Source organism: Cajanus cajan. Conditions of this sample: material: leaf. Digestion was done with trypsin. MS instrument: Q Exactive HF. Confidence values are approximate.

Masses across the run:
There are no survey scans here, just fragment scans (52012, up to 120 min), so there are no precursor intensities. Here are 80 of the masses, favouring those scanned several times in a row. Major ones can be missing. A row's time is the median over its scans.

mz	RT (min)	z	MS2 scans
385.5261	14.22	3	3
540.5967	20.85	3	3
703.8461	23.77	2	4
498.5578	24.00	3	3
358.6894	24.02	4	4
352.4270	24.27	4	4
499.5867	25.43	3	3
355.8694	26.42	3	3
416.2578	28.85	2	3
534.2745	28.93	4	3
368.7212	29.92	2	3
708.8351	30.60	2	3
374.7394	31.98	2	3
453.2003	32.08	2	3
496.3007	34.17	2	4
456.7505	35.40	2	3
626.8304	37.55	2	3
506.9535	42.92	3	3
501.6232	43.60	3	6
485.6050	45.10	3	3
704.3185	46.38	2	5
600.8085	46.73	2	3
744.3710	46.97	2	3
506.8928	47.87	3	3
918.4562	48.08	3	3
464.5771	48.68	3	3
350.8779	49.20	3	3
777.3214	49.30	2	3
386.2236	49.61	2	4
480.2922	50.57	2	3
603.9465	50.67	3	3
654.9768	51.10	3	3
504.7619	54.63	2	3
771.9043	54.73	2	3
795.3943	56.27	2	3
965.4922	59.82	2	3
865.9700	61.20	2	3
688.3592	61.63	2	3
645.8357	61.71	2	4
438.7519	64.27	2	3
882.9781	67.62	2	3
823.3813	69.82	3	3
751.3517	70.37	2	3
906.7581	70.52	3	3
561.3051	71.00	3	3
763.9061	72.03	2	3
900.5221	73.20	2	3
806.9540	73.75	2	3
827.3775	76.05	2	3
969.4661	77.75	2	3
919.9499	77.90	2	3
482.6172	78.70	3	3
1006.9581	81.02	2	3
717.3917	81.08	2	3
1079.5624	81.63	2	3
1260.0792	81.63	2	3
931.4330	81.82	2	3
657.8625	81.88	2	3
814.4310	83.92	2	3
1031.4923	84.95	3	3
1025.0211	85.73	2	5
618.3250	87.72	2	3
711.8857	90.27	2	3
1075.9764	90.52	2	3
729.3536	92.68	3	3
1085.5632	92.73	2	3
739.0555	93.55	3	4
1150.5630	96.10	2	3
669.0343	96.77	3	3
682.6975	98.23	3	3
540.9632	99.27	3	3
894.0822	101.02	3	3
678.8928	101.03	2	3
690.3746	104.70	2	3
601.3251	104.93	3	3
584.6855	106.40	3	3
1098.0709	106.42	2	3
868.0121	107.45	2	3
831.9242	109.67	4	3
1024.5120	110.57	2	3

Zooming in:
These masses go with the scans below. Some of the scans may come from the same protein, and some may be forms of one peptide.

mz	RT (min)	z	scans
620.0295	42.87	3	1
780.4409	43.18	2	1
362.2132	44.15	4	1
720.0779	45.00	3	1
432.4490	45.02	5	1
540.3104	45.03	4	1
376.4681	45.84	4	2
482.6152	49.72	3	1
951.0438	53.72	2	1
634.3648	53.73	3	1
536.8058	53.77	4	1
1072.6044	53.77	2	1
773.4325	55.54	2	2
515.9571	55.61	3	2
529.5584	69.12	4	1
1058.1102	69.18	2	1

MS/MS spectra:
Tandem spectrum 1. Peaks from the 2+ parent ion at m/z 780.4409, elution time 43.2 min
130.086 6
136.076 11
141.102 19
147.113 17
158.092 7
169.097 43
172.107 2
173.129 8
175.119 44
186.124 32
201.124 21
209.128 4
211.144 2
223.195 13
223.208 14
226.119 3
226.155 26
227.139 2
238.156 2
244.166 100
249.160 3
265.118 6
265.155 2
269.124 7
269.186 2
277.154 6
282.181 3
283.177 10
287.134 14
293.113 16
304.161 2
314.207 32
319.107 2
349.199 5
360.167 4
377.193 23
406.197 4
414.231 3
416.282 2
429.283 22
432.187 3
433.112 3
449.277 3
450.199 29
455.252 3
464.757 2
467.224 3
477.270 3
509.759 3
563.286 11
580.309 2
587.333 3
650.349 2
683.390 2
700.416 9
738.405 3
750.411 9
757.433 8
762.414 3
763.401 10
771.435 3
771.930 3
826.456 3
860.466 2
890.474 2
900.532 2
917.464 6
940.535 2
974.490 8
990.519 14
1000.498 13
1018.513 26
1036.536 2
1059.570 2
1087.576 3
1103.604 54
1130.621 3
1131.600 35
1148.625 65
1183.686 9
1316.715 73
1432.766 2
Identified fragments: 147.113 [y1 +K], 244.166 [y2 +P], 429.283 [y3 +K(+57.02)], 860.466 [y7], 1183.686 [y10 +PLL], 377.193 [b3 +YGR], 587.333 [b5 +PL], 700.416 [b6 +L], 757.433 [b7 +G], 917.464 [b8 +C(+57.02)], 1018.513 [b9 +T], 509.759 [b9 2+], 1131.600 [b10 +I], 1316.715 [b11 +K(+57.02)], 130.086 [y1-NH3], 226.155 [y2-H2O], 227.139 [y2-NH3], 360.167 [b3-NH3], 683.390 [b6-NH3], 1000.498 [b9-H2O], 650.349 [b11-NH3 2+], 349.199 [a3], 990.519 [a9], 1103.604 [a10], 771.435 [prec-H2O 2+], 771.930 [prec-NH3 2+], 319.107 [GC(+57.02)T internal], 136.076 [Imm-Y]
Possible identities: {"YGRPLLGC(+57.02)TIK(+57.02)PK": "90%"}
From: Ribulose bisphosphate carboxylase large chain (rbcL, O63094)

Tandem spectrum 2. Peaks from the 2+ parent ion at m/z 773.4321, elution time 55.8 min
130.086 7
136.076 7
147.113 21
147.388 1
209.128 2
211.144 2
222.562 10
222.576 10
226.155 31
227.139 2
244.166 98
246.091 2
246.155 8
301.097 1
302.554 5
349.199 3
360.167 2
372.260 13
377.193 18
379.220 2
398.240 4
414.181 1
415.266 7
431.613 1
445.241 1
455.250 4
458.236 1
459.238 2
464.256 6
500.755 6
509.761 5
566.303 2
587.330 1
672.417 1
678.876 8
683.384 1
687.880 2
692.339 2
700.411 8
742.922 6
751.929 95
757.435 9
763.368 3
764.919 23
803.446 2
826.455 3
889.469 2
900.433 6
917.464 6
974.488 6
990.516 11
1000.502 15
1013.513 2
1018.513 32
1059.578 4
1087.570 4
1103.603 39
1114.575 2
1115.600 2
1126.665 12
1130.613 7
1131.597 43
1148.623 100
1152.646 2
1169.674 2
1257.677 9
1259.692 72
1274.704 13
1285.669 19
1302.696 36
Against scan 1, the neutral mass is about 14.02 Da lighter. Shared peaks include that scan's b6, b7, b8, b9, b9 2+, b10, y1 and y2. Shifted by that mass: scan 1's b11 to 1302.696, y3 to 415.266, y10 to 1169.674.
Identified fragments: 147.113 [y1 +K], 244.166 [y2 +P], 415.266 [y3 +K(+43.01)], 1169.674 [y10], 377.193 [b3 +YGR], 587.330 [b5 +PL], 700.411 [b6 +L], 757.435 [b7 +G], 379.220 [b7 2+], 917.464 [b8 +C(+57.02)], 459.238 [b8 2+], 1018.513 [b9 +T], 509.761 [b9 2+], 1131.597 [b10 +I], 566.303 [b10 2+], 1302.696 [b11 +K(+43.01)], 130.086 [y1-NH3], 226.155 [y2-H2O], 227.139 [y2-NH3], 398.240 [y3-NH3], 1152.646 [y10-NH3], 360.167 [b3-NH3], 683.384 [b6-NH3], 900.433 [b8-NH3], 1000.502 [b9-H2O], 500.755 [b9-H2O 2+], 1114.575 [b10-NH3], 1285.669 [b11-NH3], 349.199 [a3], 672.417 [a6], 889.469 [a8], 990.516 [a9], 1103.603 [a10], 1274.704 [a11], 764.919 [prec-NH3 2+], 211.144 [PL internal], 136.076 [Imm-Y]
Possible identities: {"YGRPLLGC(+57.02)TIK(+43.01)PK": "90%"}
From: Ribulose bisphosphate carboxylase large chain (rbcL, O63094)

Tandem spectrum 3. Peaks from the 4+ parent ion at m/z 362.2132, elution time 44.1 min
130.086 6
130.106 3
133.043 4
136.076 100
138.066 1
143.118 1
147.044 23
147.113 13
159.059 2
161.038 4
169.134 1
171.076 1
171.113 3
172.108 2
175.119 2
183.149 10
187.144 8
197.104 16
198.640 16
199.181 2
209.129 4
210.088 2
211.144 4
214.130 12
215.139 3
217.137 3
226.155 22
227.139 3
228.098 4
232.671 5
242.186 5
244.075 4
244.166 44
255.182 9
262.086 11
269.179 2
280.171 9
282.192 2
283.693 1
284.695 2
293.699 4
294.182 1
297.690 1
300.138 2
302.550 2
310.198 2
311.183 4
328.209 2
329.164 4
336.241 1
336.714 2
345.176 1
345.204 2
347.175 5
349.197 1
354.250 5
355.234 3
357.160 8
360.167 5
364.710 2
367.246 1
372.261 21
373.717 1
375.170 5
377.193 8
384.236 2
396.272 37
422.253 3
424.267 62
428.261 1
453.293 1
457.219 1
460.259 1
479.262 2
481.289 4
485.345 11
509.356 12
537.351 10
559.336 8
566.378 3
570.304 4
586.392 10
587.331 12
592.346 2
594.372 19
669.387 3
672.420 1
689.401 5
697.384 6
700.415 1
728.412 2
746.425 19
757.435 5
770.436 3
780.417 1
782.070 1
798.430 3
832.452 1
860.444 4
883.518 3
Relative to scan 1, the neutral mass is about 114.04 Da lighter. Shared peaks include scan 1's b3, b5, b6, b7, y1 and y2. Moved by the same mass: scan 1's y7 to 746.425.
Identified fragments: 147.113 [y1 +K], 244.166 [y2 +P], 372.261 [y3 +K], 485.345 [y4 +I], 586.392 [y5 +T], 293.699 [y5 2+], 689.401 [y6 +C], 345.204 [y6 2+], 746.425 [y7 +G], 373.717 [y7 2+], 428.261 [y12 3+], 377.193 [b3 +YGR], 587.331 [b5 +PL], 700.415 [b6 +L], 757.435 [b7 +G], 860.444 [b8 +C], 130.086 [y1-NH3], 226.155 [y2-H2O], 227.139 [y2-NH3], 354.250 [y3-H2O], 355.234 [y3-NH3], 284.695 [y5-H2O 2+], 728.412 [y7-H2O], 364.710 [y7-H2O 2+], 360.167 [b3-NH3], 457.219 [b4-NH3], 570.304 [b5-NH3], 349.197 [a3], 559.336 [a5], 672.420 [a6], 832.452 [a8], 244.075 [GCT-H2O internal], 262.086 [GCT internal], 311.183 [GRP internal], 367.246 [RPL internal], 375.170 [LGCT internal], 424.267 [GRPL internal], 136.076 [Imm-Y]
Possible identities: {"YGRPLLGCTIKPK": "99%"}
From: Ribulose bisphosphate carboxylase large chain (rbcL, O63094)

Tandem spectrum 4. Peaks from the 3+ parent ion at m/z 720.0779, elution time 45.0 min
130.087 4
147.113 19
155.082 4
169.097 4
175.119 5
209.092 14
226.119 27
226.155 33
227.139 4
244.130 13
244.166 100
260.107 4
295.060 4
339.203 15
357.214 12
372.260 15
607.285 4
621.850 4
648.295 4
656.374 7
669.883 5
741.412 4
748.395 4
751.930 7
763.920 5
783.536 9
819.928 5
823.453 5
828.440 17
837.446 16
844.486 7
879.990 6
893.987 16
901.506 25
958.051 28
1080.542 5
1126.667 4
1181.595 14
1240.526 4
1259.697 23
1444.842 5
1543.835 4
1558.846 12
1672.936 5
Compared with scan 3, the neutral mass is about 712.39 Da heavier. Shared peaks include scan 3's y1, y2 and y3.
Identified fragments: 147.113 [y1 +K], 244.166 [y2 +P], 372.260 [y3 +K], 1126.667 [y10], 751.930 [y13 2+ +YGR], 844.486 [y14 2+ +K(+57.02)], 901.506 [y15 2+ +N], 244.130 [b2 +DK], 357.214 [b3 +L], 656.374 [b5 +NK(+57.02)], 621.850 [b10 2+], 837.446 [b14 2+], 893.987 [b15 2+ +I], 130.087 [y1-NH3], 226.155 [y2-H2O], 227.139 [y2-NH3], 226.119 [b2-H2O], 339.203 [b3-H2O], 669.883 [b11-NH3 2+], 828.440 [b14-H2O 2+]
Possible identities: {"DKLNK(+57.02)YGRPLLGC(+57.02)TIKPK": "90%"}
From: Ribulose bisphosphate carboxylase large chain (rbcL, O63094)

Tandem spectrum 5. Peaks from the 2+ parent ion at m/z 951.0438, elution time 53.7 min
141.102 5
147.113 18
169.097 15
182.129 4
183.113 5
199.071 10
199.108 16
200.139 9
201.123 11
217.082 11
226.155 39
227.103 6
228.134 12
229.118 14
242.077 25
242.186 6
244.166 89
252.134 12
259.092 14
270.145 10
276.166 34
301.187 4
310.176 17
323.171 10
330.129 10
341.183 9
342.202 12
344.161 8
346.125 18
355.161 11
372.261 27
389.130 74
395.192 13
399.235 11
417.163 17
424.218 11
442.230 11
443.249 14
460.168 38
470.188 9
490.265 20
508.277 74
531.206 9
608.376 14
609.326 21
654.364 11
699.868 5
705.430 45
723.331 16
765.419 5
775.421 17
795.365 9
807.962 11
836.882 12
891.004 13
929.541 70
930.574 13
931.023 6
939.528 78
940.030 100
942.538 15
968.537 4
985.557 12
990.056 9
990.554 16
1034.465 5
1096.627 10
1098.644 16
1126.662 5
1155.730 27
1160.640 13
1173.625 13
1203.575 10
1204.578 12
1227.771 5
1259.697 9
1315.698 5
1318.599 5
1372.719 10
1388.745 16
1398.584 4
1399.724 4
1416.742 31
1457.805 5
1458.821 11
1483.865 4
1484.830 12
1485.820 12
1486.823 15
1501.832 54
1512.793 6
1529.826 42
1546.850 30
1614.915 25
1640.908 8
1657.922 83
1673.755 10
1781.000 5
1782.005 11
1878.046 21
Against scan 2, this peptide measures about 355.22 Da heavier. Recurring here: scan 2's y1 and y2. Shifted by that mass: scan 2's b11 to 1657.922 (b14 here).
Identified fragments: 147.113 [y1 +K], 244.166 [y2 +P], 372.261 [y3 +K], 1126.662 [y10], 228.134 [b2 +LN], 399.235 [b3 +K(+43.01)], 775.421 [b6 +YGR], 985.557 [b8 +PL], 1098.644 [b9 +L], 1315.698 [b11 +GC(+57.02)], 1416.742 [b12 +T], 1529.826 [b13 +I], 765.419 [b13 2+], 1657.922 [b14 +K], 226.155 [y2-H2O], 1484.830 [y13-H2O], 1485.820 [y13-NH3], 968.537 [b8-NH3], 1399.724 [b12-NH3], 699.868 [b12-H2O 2+], 1512.793 [b13-NH3], 1640.908 [b14-NH3], 200.139 [a2], 1388.745 [a12], 1501.832 [a13], 942.538 [prec-NH3 2+], 1486.823 [y13-NH3 isotope]
Possible identities: {"LNK(+43.01)YGRPLLGC(+57.02)TIKPK": "85%"}
From: Ribulose bisphosphate carboxylase large chain (rbcL, O63094)

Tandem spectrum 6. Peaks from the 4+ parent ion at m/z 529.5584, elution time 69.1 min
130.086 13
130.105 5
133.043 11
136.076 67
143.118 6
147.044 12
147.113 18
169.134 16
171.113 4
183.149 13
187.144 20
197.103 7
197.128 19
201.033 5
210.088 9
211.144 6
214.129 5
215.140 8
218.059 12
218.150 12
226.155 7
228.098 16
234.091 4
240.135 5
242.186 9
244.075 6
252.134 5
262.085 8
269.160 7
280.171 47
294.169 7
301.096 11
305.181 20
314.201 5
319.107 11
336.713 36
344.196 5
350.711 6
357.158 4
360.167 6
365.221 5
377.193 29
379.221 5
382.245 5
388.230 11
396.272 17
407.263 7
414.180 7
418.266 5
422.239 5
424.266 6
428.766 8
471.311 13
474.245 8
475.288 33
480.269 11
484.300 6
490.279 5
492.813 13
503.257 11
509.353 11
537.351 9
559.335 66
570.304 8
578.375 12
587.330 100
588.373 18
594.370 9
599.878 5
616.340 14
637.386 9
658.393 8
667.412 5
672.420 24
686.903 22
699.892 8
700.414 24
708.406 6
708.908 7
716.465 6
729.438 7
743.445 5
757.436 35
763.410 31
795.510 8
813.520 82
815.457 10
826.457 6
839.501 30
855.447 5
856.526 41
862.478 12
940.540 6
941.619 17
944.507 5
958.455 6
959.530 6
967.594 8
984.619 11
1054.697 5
Compared with scan 2, this peptide measures about 569.35 Da heavier. The peaks in common include that scan's b3, b5, b6, b7, b7 2+ and y1. Moved by the same mass: that scan's y2 to 813.520 (y8 here), y3 to 984.619 (y9 here).
Identified fragments: 147.113 [y1 +K], 218.150 [y2 +A], 305.181 [y3 +S], 418.266 [y4 +L], 475.288 [y5 +G], 588.373 [y6 +L], 716.465 [y7 +K], 813.520 [y8 +P], 407.263 [y8 2+], 984.619 [y9 +K(+43.01)], 492.813 [y9 2+], 599.878 [y11 2+ +TI], 708.406 [y13 2+ +GC(+57.02)], 377.193 [b3 +YGR], 474.245 [b4 +P], 587.330 [b5 +L], 294.169 [b5 2+], 700.414 [b6 +L], 350.711 [b6 2+], 757.436 [b7 +G], 379.221 [b7 2+], 130.086 [y1-NH3], 795.510 [y8-H2O], 967.594 [y9-NH3], 484.300 [y9-NH3 2+], 699.892 [y13-NH3 2+], 360.167 [b3-NH3], 570.304 [b5-NH3], 940.540 [b17-H2O 2+], 559.335 [a5], 672.420 [a6], 729.438 [a7], 143.118 [LG-CO internal], 171.113 [LG internal], 183.149 [PL-CO internal], 187.144 [TI-CO internal], 197.128 [TI-H2O internal], 211.144 [PL internal], 214.129 [GR internal], 215.140 [TI internal], 218.059 [GC(+57.02) internal], 226.155 [PK internal], 234.091 [C(+57.02)T-CO internal], 242.186 [KL internal], 244.075 [C(+57.02)T-H2O internal], 262.085 [C(+57.02)T internal], 269.160 [K(+43.01)P internal], 301.096 [GC(+57.02)T-H2O internal], 319.107 [GC(+57.02)T internal], 382.245 [IK(+43.01)P internal], 424.266 [GRPL internal], 133.043 [Imm-C(cam)], 136.076 [Imm-Y], 708.908 [y13 2+ isotope]
Possible identities: {"YGRPLLGC(+57.02)TIK(+43.01)PKLGLSAK": "80%"}
From: Ribulose bisphosphate carboxylase large chain (rbcL, O63094), if the peptide is right

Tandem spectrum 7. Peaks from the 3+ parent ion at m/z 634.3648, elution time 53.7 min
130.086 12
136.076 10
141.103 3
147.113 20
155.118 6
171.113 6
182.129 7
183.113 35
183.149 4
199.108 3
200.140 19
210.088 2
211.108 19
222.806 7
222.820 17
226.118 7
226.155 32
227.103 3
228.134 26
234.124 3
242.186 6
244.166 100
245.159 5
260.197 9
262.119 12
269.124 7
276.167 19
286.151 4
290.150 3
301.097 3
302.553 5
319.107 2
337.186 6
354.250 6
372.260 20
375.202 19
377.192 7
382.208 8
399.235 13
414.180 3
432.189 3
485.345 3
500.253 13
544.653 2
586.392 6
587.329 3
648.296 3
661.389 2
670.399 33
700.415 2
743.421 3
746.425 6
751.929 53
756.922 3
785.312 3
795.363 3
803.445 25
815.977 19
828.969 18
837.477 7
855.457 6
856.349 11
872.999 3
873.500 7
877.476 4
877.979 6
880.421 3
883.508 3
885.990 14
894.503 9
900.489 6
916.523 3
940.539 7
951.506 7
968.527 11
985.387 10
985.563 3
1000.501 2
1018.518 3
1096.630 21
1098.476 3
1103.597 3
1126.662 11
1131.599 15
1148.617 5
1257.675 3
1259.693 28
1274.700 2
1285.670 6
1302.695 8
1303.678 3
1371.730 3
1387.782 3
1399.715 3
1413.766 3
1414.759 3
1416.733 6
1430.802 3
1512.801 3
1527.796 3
The same neutral mass as scan 5, at another charge and at about the same time. The peaks in common include scan 5's b2, b3, b8, b12, y1, y2, y3 and y10.
Identified fragments: 147.113 [y1 +K], 244.166 [y2 +P], 372.260 [y3 +K], 485.345 [y4 +I], 586.392 [y5 +T], 746.425 [y6 +C(+57.02)], 803.445 [y7 +G], 916.523 [y8 +L], 1126.662 [y10 +PL], 670.399 [y12 2+ +GR], 751.929 [y13 2+ +Y], 837.477 [y14 2+ +K(+43.01)], 894.503 [y15 2+ +N], 228.134 [b2 +LN], 399.235 [b3 +K(+43.01)], 985.563 [b8], 1416.733 [b12], 130.086 [y1-NH3], 226.155 [y2-H2O], 354.250 [y3-H2O], 661.389 [y12-H2O 2+], 743.421 [y13-NH3 2+], 828.969 [y14-NH3 2+], 885.990 [y15-NH3 2+], 211.108 [b2-NH3], 382.208 [b3-NH3], 968.527 [b8-NH3], 1399.715 [b12-NH3], 1512.801 [b13-NH3], 200.140 [a2], 171.113 [LG internal], 242.186 [IK internal], 286.151 [NK(+43.01) internal], 301.097 [GC(+57.02)T-H2O internal], 319.107 [GC(+57.02)T internal], 377.192 [YGR internal], 432.189 [LGC(+57.02)T internal], 136.076 [Imm-Y]
Possible identities: {"LNK(+43.01)YGRPLLGC(+57.02)TIKPK": "90%"}
From: Ribulose bisphosphate carboxylase large chain (rbcL, O63094)

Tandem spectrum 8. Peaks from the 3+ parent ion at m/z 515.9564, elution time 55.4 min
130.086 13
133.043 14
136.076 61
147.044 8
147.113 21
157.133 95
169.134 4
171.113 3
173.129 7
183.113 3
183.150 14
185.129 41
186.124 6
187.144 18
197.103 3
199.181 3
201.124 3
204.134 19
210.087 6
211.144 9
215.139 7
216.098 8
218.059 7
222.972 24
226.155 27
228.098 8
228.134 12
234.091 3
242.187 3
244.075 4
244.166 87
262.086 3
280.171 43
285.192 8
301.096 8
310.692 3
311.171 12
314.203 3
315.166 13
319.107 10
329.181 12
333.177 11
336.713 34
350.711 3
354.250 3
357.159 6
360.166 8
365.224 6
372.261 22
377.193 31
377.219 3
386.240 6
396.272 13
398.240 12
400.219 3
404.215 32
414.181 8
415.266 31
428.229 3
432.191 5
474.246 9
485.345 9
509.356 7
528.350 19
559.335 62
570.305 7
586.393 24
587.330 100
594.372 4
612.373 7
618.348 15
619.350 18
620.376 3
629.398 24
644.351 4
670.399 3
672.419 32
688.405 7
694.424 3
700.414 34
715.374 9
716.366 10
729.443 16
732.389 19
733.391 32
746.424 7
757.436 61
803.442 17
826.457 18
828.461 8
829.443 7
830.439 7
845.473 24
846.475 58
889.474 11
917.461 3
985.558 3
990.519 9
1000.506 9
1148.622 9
Same neutral mass as scan 2, at another charge and at about the same time. Shared peaks include scan 2's b3, b5, b6, b7, b8, y1, y2 and y3.
Identified fragments: 147.113 [y1 +K], 244.166 [y2 +P], 415.266 [y3 +K(+43.01)], 528.350 [y4 +I], 629.398 [y5 +T], 377.193 [b3 +YGR], 474.246 [b4 +P], 587.330 [b5 +L], 700.414 [b6 +L], 350.711 [b6 2+], 757.436 [b7 +G], 917.461 [b8 +C(+57.02)], 130.086 [y1-NH3], 226.155 [y2-H2O], 398.240 [y3-NH3], 612.373 [y5-NH3], 360.166 [b3-NH3], 570.305 [b5-NH3], 1000.506 [b9-H2O], 559.335 [a5], 672.419 [a6], 729.443 [a7], 889.474 [a8], 301.096 [GC(+57.02)T-H2O internal], 319.107 [GC(+57.02)T internal], 386.240 [TIK(+43.01) internal], 432.191 [LGC(+57.02)T internal], 133.043 [Imm-C(cam)], 136.076 [Imm-Y]
Possible identities: {"YGRPLLGC(+57.02)TIK(+43.01)PK": "90%"}
From: Ribulose bisphosphate carboxylase large chain (rbcL, O63094)

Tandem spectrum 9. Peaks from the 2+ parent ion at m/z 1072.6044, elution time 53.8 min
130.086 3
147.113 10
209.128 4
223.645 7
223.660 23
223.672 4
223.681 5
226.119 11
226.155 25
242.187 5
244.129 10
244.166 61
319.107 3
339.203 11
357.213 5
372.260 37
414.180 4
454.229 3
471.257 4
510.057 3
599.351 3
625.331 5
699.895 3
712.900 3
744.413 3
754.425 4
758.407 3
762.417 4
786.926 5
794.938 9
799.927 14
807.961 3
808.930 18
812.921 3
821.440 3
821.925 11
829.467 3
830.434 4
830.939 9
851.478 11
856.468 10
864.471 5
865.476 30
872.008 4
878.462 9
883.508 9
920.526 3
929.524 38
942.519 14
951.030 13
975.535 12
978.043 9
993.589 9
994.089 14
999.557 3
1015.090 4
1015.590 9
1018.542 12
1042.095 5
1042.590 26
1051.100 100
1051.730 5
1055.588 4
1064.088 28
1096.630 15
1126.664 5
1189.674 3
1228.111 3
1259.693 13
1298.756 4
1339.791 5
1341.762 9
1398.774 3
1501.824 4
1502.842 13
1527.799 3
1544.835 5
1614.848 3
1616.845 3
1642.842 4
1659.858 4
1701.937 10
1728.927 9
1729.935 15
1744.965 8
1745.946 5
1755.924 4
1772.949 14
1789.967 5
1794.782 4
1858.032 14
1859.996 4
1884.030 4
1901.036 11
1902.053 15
Relative to scan 4, this peptide measures about 14.02 Da lighter. Shared peaks include scan 4's b2, b3, y1, y2, y3 and y10. Moved by the same mass, divided by the ion's charge: scan 4's b14 2+ to 830.434.
Identified fragments: 147.113 [y1 +K], 244.166 [y2 +P], 372.260 [y3 +K], 1126.664 [y10], 1339.791 [y12 +GR], 1502.842 [y13 +Y], 1015.090 [y17 2+], 244.129 [b2 +DK], 357.213 [b3 +L], 471.257 [b4 +N], 1018.542 [b8], 1341.762 [b11 +PLL], 1398.774 [b12 +G], 699.895 [b12 2+], 1659.858 [b14 +C(+57.02)T], 830.434 [b14 2+], 1772.949 [b15 +I], 1901.036 [b16 +K], 951.030 [b16 2+], 999.557 [b17 2+ +P], 130.086 [y1-NH3], 226.155 [y2-H2O], 226.119 [b2-H2O], 339.203 [b3-H2O], 454.229 [b4-NH3], 625.331 [b5-NH3], 1642.842 [b14-NH3], 821.925 [b14-NH3 2+], 1755.924 [b15-NH3], 878.462 [b15-NH3 2+], 1884.030 [b16-NH3], 942.519 [b16-NH3 2+], 1064.088 [prec-NH3 2+], 319.107 [GC(+57.02)T internal], 1015.590 [y17 2+ isotope], 1902.053 [b16 isotope]
Possible identities: {"DKLNK(+43.01)YGRPLLGC(+57.02)TIKPK": "90%"}
From: Ribulose bisphosphate carboxylase large chain (rbcL, O63094)

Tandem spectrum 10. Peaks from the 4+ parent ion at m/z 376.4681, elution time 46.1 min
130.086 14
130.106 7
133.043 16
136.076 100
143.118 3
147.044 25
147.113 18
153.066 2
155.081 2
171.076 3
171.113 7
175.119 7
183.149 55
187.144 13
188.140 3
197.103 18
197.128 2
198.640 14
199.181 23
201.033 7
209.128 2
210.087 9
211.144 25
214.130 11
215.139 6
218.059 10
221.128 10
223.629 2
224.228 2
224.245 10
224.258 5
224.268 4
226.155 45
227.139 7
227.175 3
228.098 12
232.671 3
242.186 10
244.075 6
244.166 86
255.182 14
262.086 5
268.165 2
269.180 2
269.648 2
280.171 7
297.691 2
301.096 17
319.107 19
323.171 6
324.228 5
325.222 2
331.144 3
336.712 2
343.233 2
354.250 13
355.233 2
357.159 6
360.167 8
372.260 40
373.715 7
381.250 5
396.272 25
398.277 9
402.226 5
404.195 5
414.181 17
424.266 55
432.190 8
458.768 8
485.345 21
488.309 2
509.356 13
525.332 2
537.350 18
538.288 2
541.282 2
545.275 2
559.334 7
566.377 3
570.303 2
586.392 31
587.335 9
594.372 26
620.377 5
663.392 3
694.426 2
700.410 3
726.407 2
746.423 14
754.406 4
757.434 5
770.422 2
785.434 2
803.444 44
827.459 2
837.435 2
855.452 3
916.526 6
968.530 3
Relative to scan 3, this peptide measures about 57.02 Da heavier. Recurring here: that scan's b5, b6, b7, y1, y2, y3, y4 and y5. Moved by the same mass, divided by the ion's charge: that scan's y6 to 746.423, y6 2+ to 373.715, y7 to 803.444, y7 2+ to 402.226.
Identified fragments: 147.113 [y1 +K], 244.166 [y2 +P], 372.260 [y3 +K], 485.345 [y4 +I], 586.392 [y5 +T], 746.423 [y6 +C(+57.02)], 373.715 [y6 2+], 803.444 [y7 +G], 402.226 [y7 2+], 916.526 [y8 +L], 458.768 [y8 2+], 587.335 [b5], 700.410 [b6 +L], 757.434 [b7 +G], 130.086 [y1-NH3], 226.155 [y2-H2O], 227.139 [y2-NH3], 354.250 [y3-H2O], 355.233 [y3-NH3], 785.434 [y7-H2O], 360.167 [b3-NH3], 570.303 [b5-NH3], 559.334 [a5], 301.096 [GC(+57.02)T-H2O internal], 319.107 [GC(+57.02)T internal], 324.228 [PLL internal], 325.222 [TIK-H2O internal], 331.144 [LGC(+57.02) internal], 343.233 [TIK internal], 381.250 [PLLG internal], 424.266 [GRPL internal], 432.190 [LGC(+57.02)T internal], 541.282 [PLLGC(+57.02) internal], 133.043 [Imm-C(cam)], 136.076 [Imm-Y]
Possible identities: {"YGRPLLGC(+57.02)TIKPK": "99%"}
From: Ribulose bisphosphate carboxylase large chain (rbcL, O63094)

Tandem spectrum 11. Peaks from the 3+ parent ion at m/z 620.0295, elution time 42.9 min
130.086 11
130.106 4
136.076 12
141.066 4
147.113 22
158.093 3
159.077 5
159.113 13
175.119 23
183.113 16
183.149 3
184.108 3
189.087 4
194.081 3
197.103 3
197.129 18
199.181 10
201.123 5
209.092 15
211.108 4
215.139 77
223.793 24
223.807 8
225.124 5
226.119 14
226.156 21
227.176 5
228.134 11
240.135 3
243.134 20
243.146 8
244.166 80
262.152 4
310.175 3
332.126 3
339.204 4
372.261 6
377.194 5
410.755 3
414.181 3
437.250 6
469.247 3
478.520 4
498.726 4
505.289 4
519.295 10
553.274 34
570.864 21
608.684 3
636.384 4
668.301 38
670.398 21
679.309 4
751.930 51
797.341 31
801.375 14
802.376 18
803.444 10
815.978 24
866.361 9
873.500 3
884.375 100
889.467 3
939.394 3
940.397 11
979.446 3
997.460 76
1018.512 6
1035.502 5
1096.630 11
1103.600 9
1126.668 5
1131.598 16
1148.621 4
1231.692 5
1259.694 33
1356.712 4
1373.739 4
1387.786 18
Compared with scan 7, the neutral mass is about 43.01 Da lighter. Shared peaks include that scan's b2, y1, y2, y3, y7, y10, y12 2+ and y13 2+. Shifted by that mass, divided by the ion's charge: that scan's b12 to 1373.739, y14 2+ to 815.978.
Identified fragments: 147.113 [y1 +K], 244.166 [y2 +P], 372.261 [y3 +K], 803.444 [y7], 1126.668 [y10 +PLL], 670.398 [y12 2+ +GR], 751.930 [y13 2+ +Y], 815.978 [y14 2+ +K], 228.134 [b2 +LN], 519.295 [b4 +KY], 1373.739 [b12], 130.086 [y1-NH3], 226.156 [y2-H2O], 211.108 [b2-NH3], 339.204 [b3-NH3], 1356.712 [b12-NH3], 377.194 [YGR internal], 505.289 [KYGR internal], 136.076 [Imm-Y]
Possible identities: {"LNKYGRPLLGC(+57.02)TIKPK": "99%"}
From: Ribulose bisphosphate carboxylase large chain (rbcL, O63094)
Likely also present: EILSEDYQSR, charge 2, m/z 620.30; its peaks: 175.119 [y1], 243.134 [b2], 262.152 [y2], 553.274 [y4], 668.301 [y5], 797.341 [y6], 884.375 [y7], 997.460 [y8]

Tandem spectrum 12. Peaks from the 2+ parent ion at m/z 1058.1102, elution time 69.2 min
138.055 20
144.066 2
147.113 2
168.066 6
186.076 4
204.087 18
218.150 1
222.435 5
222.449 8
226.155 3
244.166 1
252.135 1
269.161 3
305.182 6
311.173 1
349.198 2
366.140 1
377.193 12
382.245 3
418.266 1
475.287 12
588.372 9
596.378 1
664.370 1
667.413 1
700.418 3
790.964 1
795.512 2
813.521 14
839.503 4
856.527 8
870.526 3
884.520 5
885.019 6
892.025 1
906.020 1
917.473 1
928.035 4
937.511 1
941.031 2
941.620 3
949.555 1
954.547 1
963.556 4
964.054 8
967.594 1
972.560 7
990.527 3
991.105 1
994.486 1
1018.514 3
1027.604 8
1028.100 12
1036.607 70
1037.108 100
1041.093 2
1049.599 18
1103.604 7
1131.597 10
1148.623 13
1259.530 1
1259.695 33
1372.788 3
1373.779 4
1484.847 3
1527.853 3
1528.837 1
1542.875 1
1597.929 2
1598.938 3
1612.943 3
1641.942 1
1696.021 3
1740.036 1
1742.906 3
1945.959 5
Against scan 2, this peptide measures about 569.36 Da heavier. The peaks in common include scan 2's b3, b6, b8, b9, b10 and y1.
Identified fragments: 147.113 [y1 +K], 218.150 [y2 +A], 305.182 [y3 +S], 418.266 [y4 +L], 475.287 [y5 +G], 588.372 [y6 +L], 856.527 [y8 +PK(+43.01)], 377.193 [b3 +YGR], 700.418 [b6 +PLL], 917.473 [b8 +GC(+57.02)], 1018.514 [b9 +T], 1131.597 [b10 +I], 1259.695 [b11 +K], 1527.853 [b13 +PK(+43.01)], 906.020 [b16 2+ +LGL], 839.503 [y8-NH3], 967.594 [y9-NH3], 941.031 [b17-NH3 2+], 349.198 [a3], 1103.604 [a10], 1049.599 [prec-NH3 2+], 382.245 [PK(+43.01)L internal]
Possible identities: {"YGRPLLGC(+57.02)TIKPK(+43.01)LGLSAK": "85%"}
From: Ribulose bisphosphate carboxylase large chain (rbcL, O63094)

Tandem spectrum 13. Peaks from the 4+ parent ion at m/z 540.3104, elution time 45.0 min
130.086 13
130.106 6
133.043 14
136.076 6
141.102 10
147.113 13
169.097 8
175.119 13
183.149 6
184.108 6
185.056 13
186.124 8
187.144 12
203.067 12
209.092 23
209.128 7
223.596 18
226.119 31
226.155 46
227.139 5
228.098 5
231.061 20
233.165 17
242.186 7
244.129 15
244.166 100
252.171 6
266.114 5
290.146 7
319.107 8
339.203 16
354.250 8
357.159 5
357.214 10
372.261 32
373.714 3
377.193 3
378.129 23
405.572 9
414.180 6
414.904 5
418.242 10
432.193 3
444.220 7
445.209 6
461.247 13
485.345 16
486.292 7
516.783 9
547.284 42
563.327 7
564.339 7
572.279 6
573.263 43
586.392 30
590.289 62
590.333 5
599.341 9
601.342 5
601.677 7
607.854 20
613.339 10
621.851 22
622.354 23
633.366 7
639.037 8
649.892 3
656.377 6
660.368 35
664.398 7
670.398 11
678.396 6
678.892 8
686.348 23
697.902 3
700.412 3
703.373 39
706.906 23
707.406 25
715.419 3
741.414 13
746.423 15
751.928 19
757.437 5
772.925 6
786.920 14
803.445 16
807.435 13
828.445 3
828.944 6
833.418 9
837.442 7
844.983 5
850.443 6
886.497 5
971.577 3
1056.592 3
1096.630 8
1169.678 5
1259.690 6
Same neutral mass as scan 4, in a different charge state and at about the same time. The peaks in common include that scan's b3, b5, b10 2+, b14 2+, y1, y2, y3 and y13 2+.
Identified fragments: 147.113 [y1 +K], 244.166 [y2 +P], 372.261 [y3 +K], 485.345 [y4 +I], 586.392 [y5 +T], 746.423 [y6 +C(+57.02)], 373.714 [y6 2+], 803.445 [y7 +G], 670.398 [y12 2+], 751.928 [y13 2+ +Y], 563.327 [y14 3+ +K(+57.02)], 601.342 [y15 3+ +N], 639.037 [y16 3+ +L], 244.129 [b2 +DK], 357.214 [b3 +L], 656.377 [b5 +NK(+57.02)], 516.783 [b8 2+ +YGR], 621.851 [b10 2+ +PL], 414.904 [b10 3+], 678.396 [b11 2+ +L], 706.906 [b12 2+ +G], 786.920 [b13 2+ +C(+57.02)], 837.442 [b14 2+ +T], 130.086 [y1-NH3], 226.155 [y2-H2O], 227.139 [y2-NH3], 354.250 [y3-H2O], 226.119 [b2-H2O], 339.203 [b3-H2O], 613.339 [b10-NH3 2+], 697.902 [b12-H2O 2+], 828.445 [b14-H2O 2+], 319.107 [GC(+57.02)T internal], 377.193 [YGR internal], 432.193 [LGC(+57.02)T internal], 133.043 [Imm-C(cam)], 136.076 [Imm-Y], 601.677 [y15 3+ isotope], 622.354 [b10 2+ isotope], 678.892 [b11 2+ isotope], 707.406 [b12 2+ isotope], 828.944 [b14-H2O 2+ isotope]
Possible identities: {"DKLNK(+57.02)YGRPLLGC(+57.02)TIKPK": "90%"}
From: Ribulose bisphosphate carboxylase large chain (rbcL, O63094)

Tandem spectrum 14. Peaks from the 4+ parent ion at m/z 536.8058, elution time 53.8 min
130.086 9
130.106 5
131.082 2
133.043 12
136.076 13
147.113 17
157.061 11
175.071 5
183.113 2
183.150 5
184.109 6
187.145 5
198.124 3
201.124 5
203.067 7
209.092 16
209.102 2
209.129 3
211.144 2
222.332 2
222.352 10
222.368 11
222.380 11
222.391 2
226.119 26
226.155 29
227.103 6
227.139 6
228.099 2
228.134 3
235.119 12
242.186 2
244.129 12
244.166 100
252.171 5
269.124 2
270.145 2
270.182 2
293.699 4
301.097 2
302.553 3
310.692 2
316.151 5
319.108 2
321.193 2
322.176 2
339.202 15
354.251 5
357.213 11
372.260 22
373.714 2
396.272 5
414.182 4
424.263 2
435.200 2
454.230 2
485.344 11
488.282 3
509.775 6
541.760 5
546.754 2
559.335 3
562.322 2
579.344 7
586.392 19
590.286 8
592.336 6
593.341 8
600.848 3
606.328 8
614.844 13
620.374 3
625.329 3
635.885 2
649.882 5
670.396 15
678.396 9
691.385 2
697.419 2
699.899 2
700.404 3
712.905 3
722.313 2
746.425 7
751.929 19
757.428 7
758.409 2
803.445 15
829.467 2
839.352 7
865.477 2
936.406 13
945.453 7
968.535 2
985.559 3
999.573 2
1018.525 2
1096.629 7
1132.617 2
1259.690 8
Same neutral mass as scan 9, in a different charge state and at about the same time. The peaks in common include that scan's b2, b3, b12 2+, y1, y2 and y3.
Identified fragments: 147.113 [y1 +K], 244.166 [y2 +P], 372.260 [y3 +K], 485.344 [y4 +I], 586.392 [y5 +T], 293.699 [y5 2+], 746.425 [y6 +C(+57.02)], 373.714 [y6 2+], 803.445 [y7 +G], 670.396 [y12 2+], 751.929 [y13 2+ +Y], 244.129 [b2 +DK], 357.213 [b3 +L], 509.775 [b8 2+], 614.844 [b10 2+ +PL], 699.899 [b12 2+ +LG], 130.086 [y1-NH3], 226.155 [y2-H2O], 227.139 [y2-NH3], 354.251 [y3-H2O], 226.119 [b2-H2O], 227.103 [b2-NH3], 339.202 [b3-H2O], 454.230 [b4-NH3], 625.329 [b5-NH3], 606.328 [b10-NH3 2+], 691.385 [b12-NH3 2+], 183.150 [PL-CO internal], 211.144 [PL internal], 228.134 [LN internal], 242.186 [KL internal], 301.097 [GC(+57.02)T-H2O internal], 319.108 [GC(+57.02)T internal], 424.263 [GRPL internal], 133.043 [Imm-C(cam)], 136.076 [Imm-Y], 700.404 [b12 2+ isotope]
Possible identities: {"DKLNK(+43.01)YGRPLLGC(+57.02)TIKPK": "90%"}
From: Ribulose bisphosphate carboxylase large chain (rbcL, O63094)

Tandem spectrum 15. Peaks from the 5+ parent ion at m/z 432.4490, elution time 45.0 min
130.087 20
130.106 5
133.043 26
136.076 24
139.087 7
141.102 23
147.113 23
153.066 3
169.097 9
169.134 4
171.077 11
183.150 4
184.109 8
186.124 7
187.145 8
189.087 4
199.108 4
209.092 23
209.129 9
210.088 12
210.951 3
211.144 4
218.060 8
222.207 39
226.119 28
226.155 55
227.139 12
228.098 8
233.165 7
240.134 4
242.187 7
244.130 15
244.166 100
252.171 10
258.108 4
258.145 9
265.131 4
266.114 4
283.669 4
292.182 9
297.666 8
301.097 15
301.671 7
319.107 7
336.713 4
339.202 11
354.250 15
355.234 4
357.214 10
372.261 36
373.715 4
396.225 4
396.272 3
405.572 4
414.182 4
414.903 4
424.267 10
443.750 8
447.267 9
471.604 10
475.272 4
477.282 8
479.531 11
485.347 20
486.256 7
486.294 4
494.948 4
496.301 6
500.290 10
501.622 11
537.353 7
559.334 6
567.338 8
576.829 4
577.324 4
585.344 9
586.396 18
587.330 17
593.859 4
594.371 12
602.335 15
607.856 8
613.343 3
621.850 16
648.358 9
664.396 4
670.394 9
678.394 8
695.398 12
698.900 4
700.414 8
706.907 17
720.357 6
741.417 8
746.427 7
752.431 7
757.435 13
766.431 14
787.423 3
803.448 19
Same neutral mass as scan 4, in a different charge state and at about the same time. Recurring here: that scan's b2, b3, b10 2+, y1, y2 and y3.
Identified fragments: 147.113 [y1 +K], 244.166 [y2 +P], 372.261 [y3 +K], 485.347 [y4 +I], 586.396 [y5 +T], 746.427 [y6 +C(+57.02)], 373.715 [y6 2+], 803.448 [y7 +G], 670.394 [y12 2+], 447.267 [y12 3+], 501.622 [y13 3+ +Y], 244.130 [b2 +DK], 357.214 [b3 +L], 621.850 [b10 2+], 414.903 [b10 3+], 678.394 [b11 2+ +L], 706.907 [b12 2+ +G], 471.604 [b12 3+], 130.087 [y1-NH3], 226.155 [y2-H2O], 227.139 [y2-NH3], 354.250 [y3-H2O], 355.234 [y3-NH3], 226.119 [b2-H2O], 339.202 [b3-H2O], 613.343 [b10-NH3 2+], 301.097 [GC(+57.02)T-H2O internal], 319.107 [GC(+57.02)T internal], 424.267 [GRPL internal], 133.043 [Imm-C(cam)], 136.076 [Imm-Y]
Possible identities: {"DKLNK(+57.02)YGRPLLGC(+57.02)TIKPK": "65%"}
From: Ribulose bisphosphate carboxylase large chain (rbcL, O63094), if the peptide is right

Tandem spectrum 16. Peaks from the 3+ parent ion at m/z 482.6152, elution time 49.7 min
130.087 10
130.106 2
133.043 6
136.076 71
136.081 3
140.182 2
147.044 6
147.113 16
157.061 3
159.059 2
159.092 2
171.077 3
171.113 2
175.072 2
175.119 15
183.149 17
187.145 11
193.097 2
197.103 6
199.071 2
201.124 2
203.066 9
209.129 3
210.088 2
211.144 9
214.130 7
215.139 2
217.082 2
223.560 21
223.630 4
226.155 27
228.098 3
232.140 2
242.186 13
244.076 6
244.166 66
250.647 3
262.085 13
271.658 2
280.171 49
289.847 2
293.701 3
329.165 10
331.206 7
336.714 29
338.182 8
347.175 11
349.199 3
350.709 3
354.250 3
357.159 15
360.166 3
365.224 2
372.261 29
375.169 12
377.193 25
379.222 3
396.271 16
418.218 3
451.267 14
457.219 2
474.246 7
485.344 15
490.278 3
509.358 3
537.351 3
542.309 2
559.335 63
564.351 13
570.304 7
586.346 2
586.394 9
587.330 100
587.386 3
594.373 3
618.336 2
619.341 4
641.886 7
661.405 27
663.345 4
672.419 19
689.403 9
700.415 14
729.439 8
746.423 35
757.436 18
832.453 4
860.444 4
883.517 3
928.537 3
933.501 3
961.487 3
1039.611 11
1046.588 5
The same neutral mass as scan 3, in a different charge state, but 6 min later. The peaks in common include scan 3's y1, y2, y3, y4, y5, y5 2+, y6 and y7.
Identified fragments: 147.113 [y1 +K], 244.166 [y2 +P], 372.261 [y3 +K], 485.344 [y4 +I], 586.394 [y5 +T], 293.701 [y5 2+], 689.403 [y6 +C], 746.423 [y7 +G], 641.886 [y12 2+], 377.193 [b3 +YGR], 474.246 [b4 +P], 587.330 [b5 +L], 700.415 [b6 +L], 350.709 [b6 2+], 757.436 [b7 +G], 379.222 [b7 2+], 860.444 [b8 +C], 961.487 [b9 +T], 130.087 [y1-NH3], 226.155 [y2-H2O], 354.250 [y3-H2O], 360.166 [b3-NH3], 457.219 [b4-NH3], 570.304 [b5-NH3], 193.097 [a2], 349.199 [a3], 559.335 [a5], 672.419 [a6], 729.439 [a7], 832.453 [a8], 933.501 [a9], 171.113 [LG internal], 183.149 [PL-CO internal], 187.145 [TI-CO internal], 211.144 [PL internal], 214.130 [GR internal], 215.139 [TI internal], 242.186 [IK internal], 244.076 [GCT-H2O internal], 262.085 [GCT internal], 375.169 [LGCT internal], 136.076 [Imm-Y]
Possible identities: {"YGRPLLGCTIKPK": "99%"}
From: Ribulose bisphosphate carboxylase large chain (rbcL, O63094)

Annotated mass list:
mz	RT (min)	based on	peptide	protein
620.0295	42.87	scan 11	LNKYGRPLLGC(+57.02)TIKPK	rbcL
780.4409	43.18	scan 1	YGRPLLGC(+57.02)TIK(+57.02)PK	rbcL
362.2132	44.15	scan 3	YGRPLLGCTIKPK	rbcL
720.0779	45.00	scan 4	DKLNK(+57.02)YGRPLLGC(+57.02)TIKPK	rbcL
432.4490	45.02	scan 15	DKLNK(+57.02)YGRPLLGC(+57.02)TIKPK (uncertain)	rbcL, if the peptide is right
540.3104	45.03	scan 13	DKLNK(+57.02)YGRPLLGC(+57.02)TIKPK	rbcL
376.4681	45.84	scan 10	YGRPLLGC(+57.02)TIKPK	rbcL
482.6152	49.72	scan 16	YGRPLLGCTIKPK	rbcL
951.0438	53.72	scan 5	LNK(+43.01)YGRPLLGC(+57.02)TIKPK	rbcL
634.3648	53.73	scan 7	LNK(+43.01)YGRPLLGC(+57.02)TIKPK	rbcL
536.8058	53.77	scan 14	DKLNK(+43.01)YGRPLLGC(+57.02)TIKPK	rbcL
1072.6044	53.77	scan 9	DKLNK(+43.01)YGRPLLGC(+57.02)TIKPK	rbcL
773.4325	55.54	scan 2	YGRPLLGC(+57.02)TIK(+43.01)PK	rbcL
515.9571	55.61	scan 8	YGRPLLGC(+57.02)TIK(+43.01)PK	rbcL
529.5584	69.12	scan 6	YGRPLLGC(+57.02)TIK(+43.01)PKLGLSAK (uncertain)	rbcL, if the peptide is right
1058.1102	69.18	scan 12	YGRPLLGC(+57.02)TIKPK(+43.01)LGLSAK	rbcL

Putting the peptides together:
- Scans 1, 2, 3, 4, 5, 7, 8, 9, 10, 11, 12, 13, 14 and 16: 4 peptides of Ribulose bisphosphate carboxylase large chain (rbcL, O63094). These scans cover residues 160-183 of its 473 residues. Scans 6 and 15 may belong here too.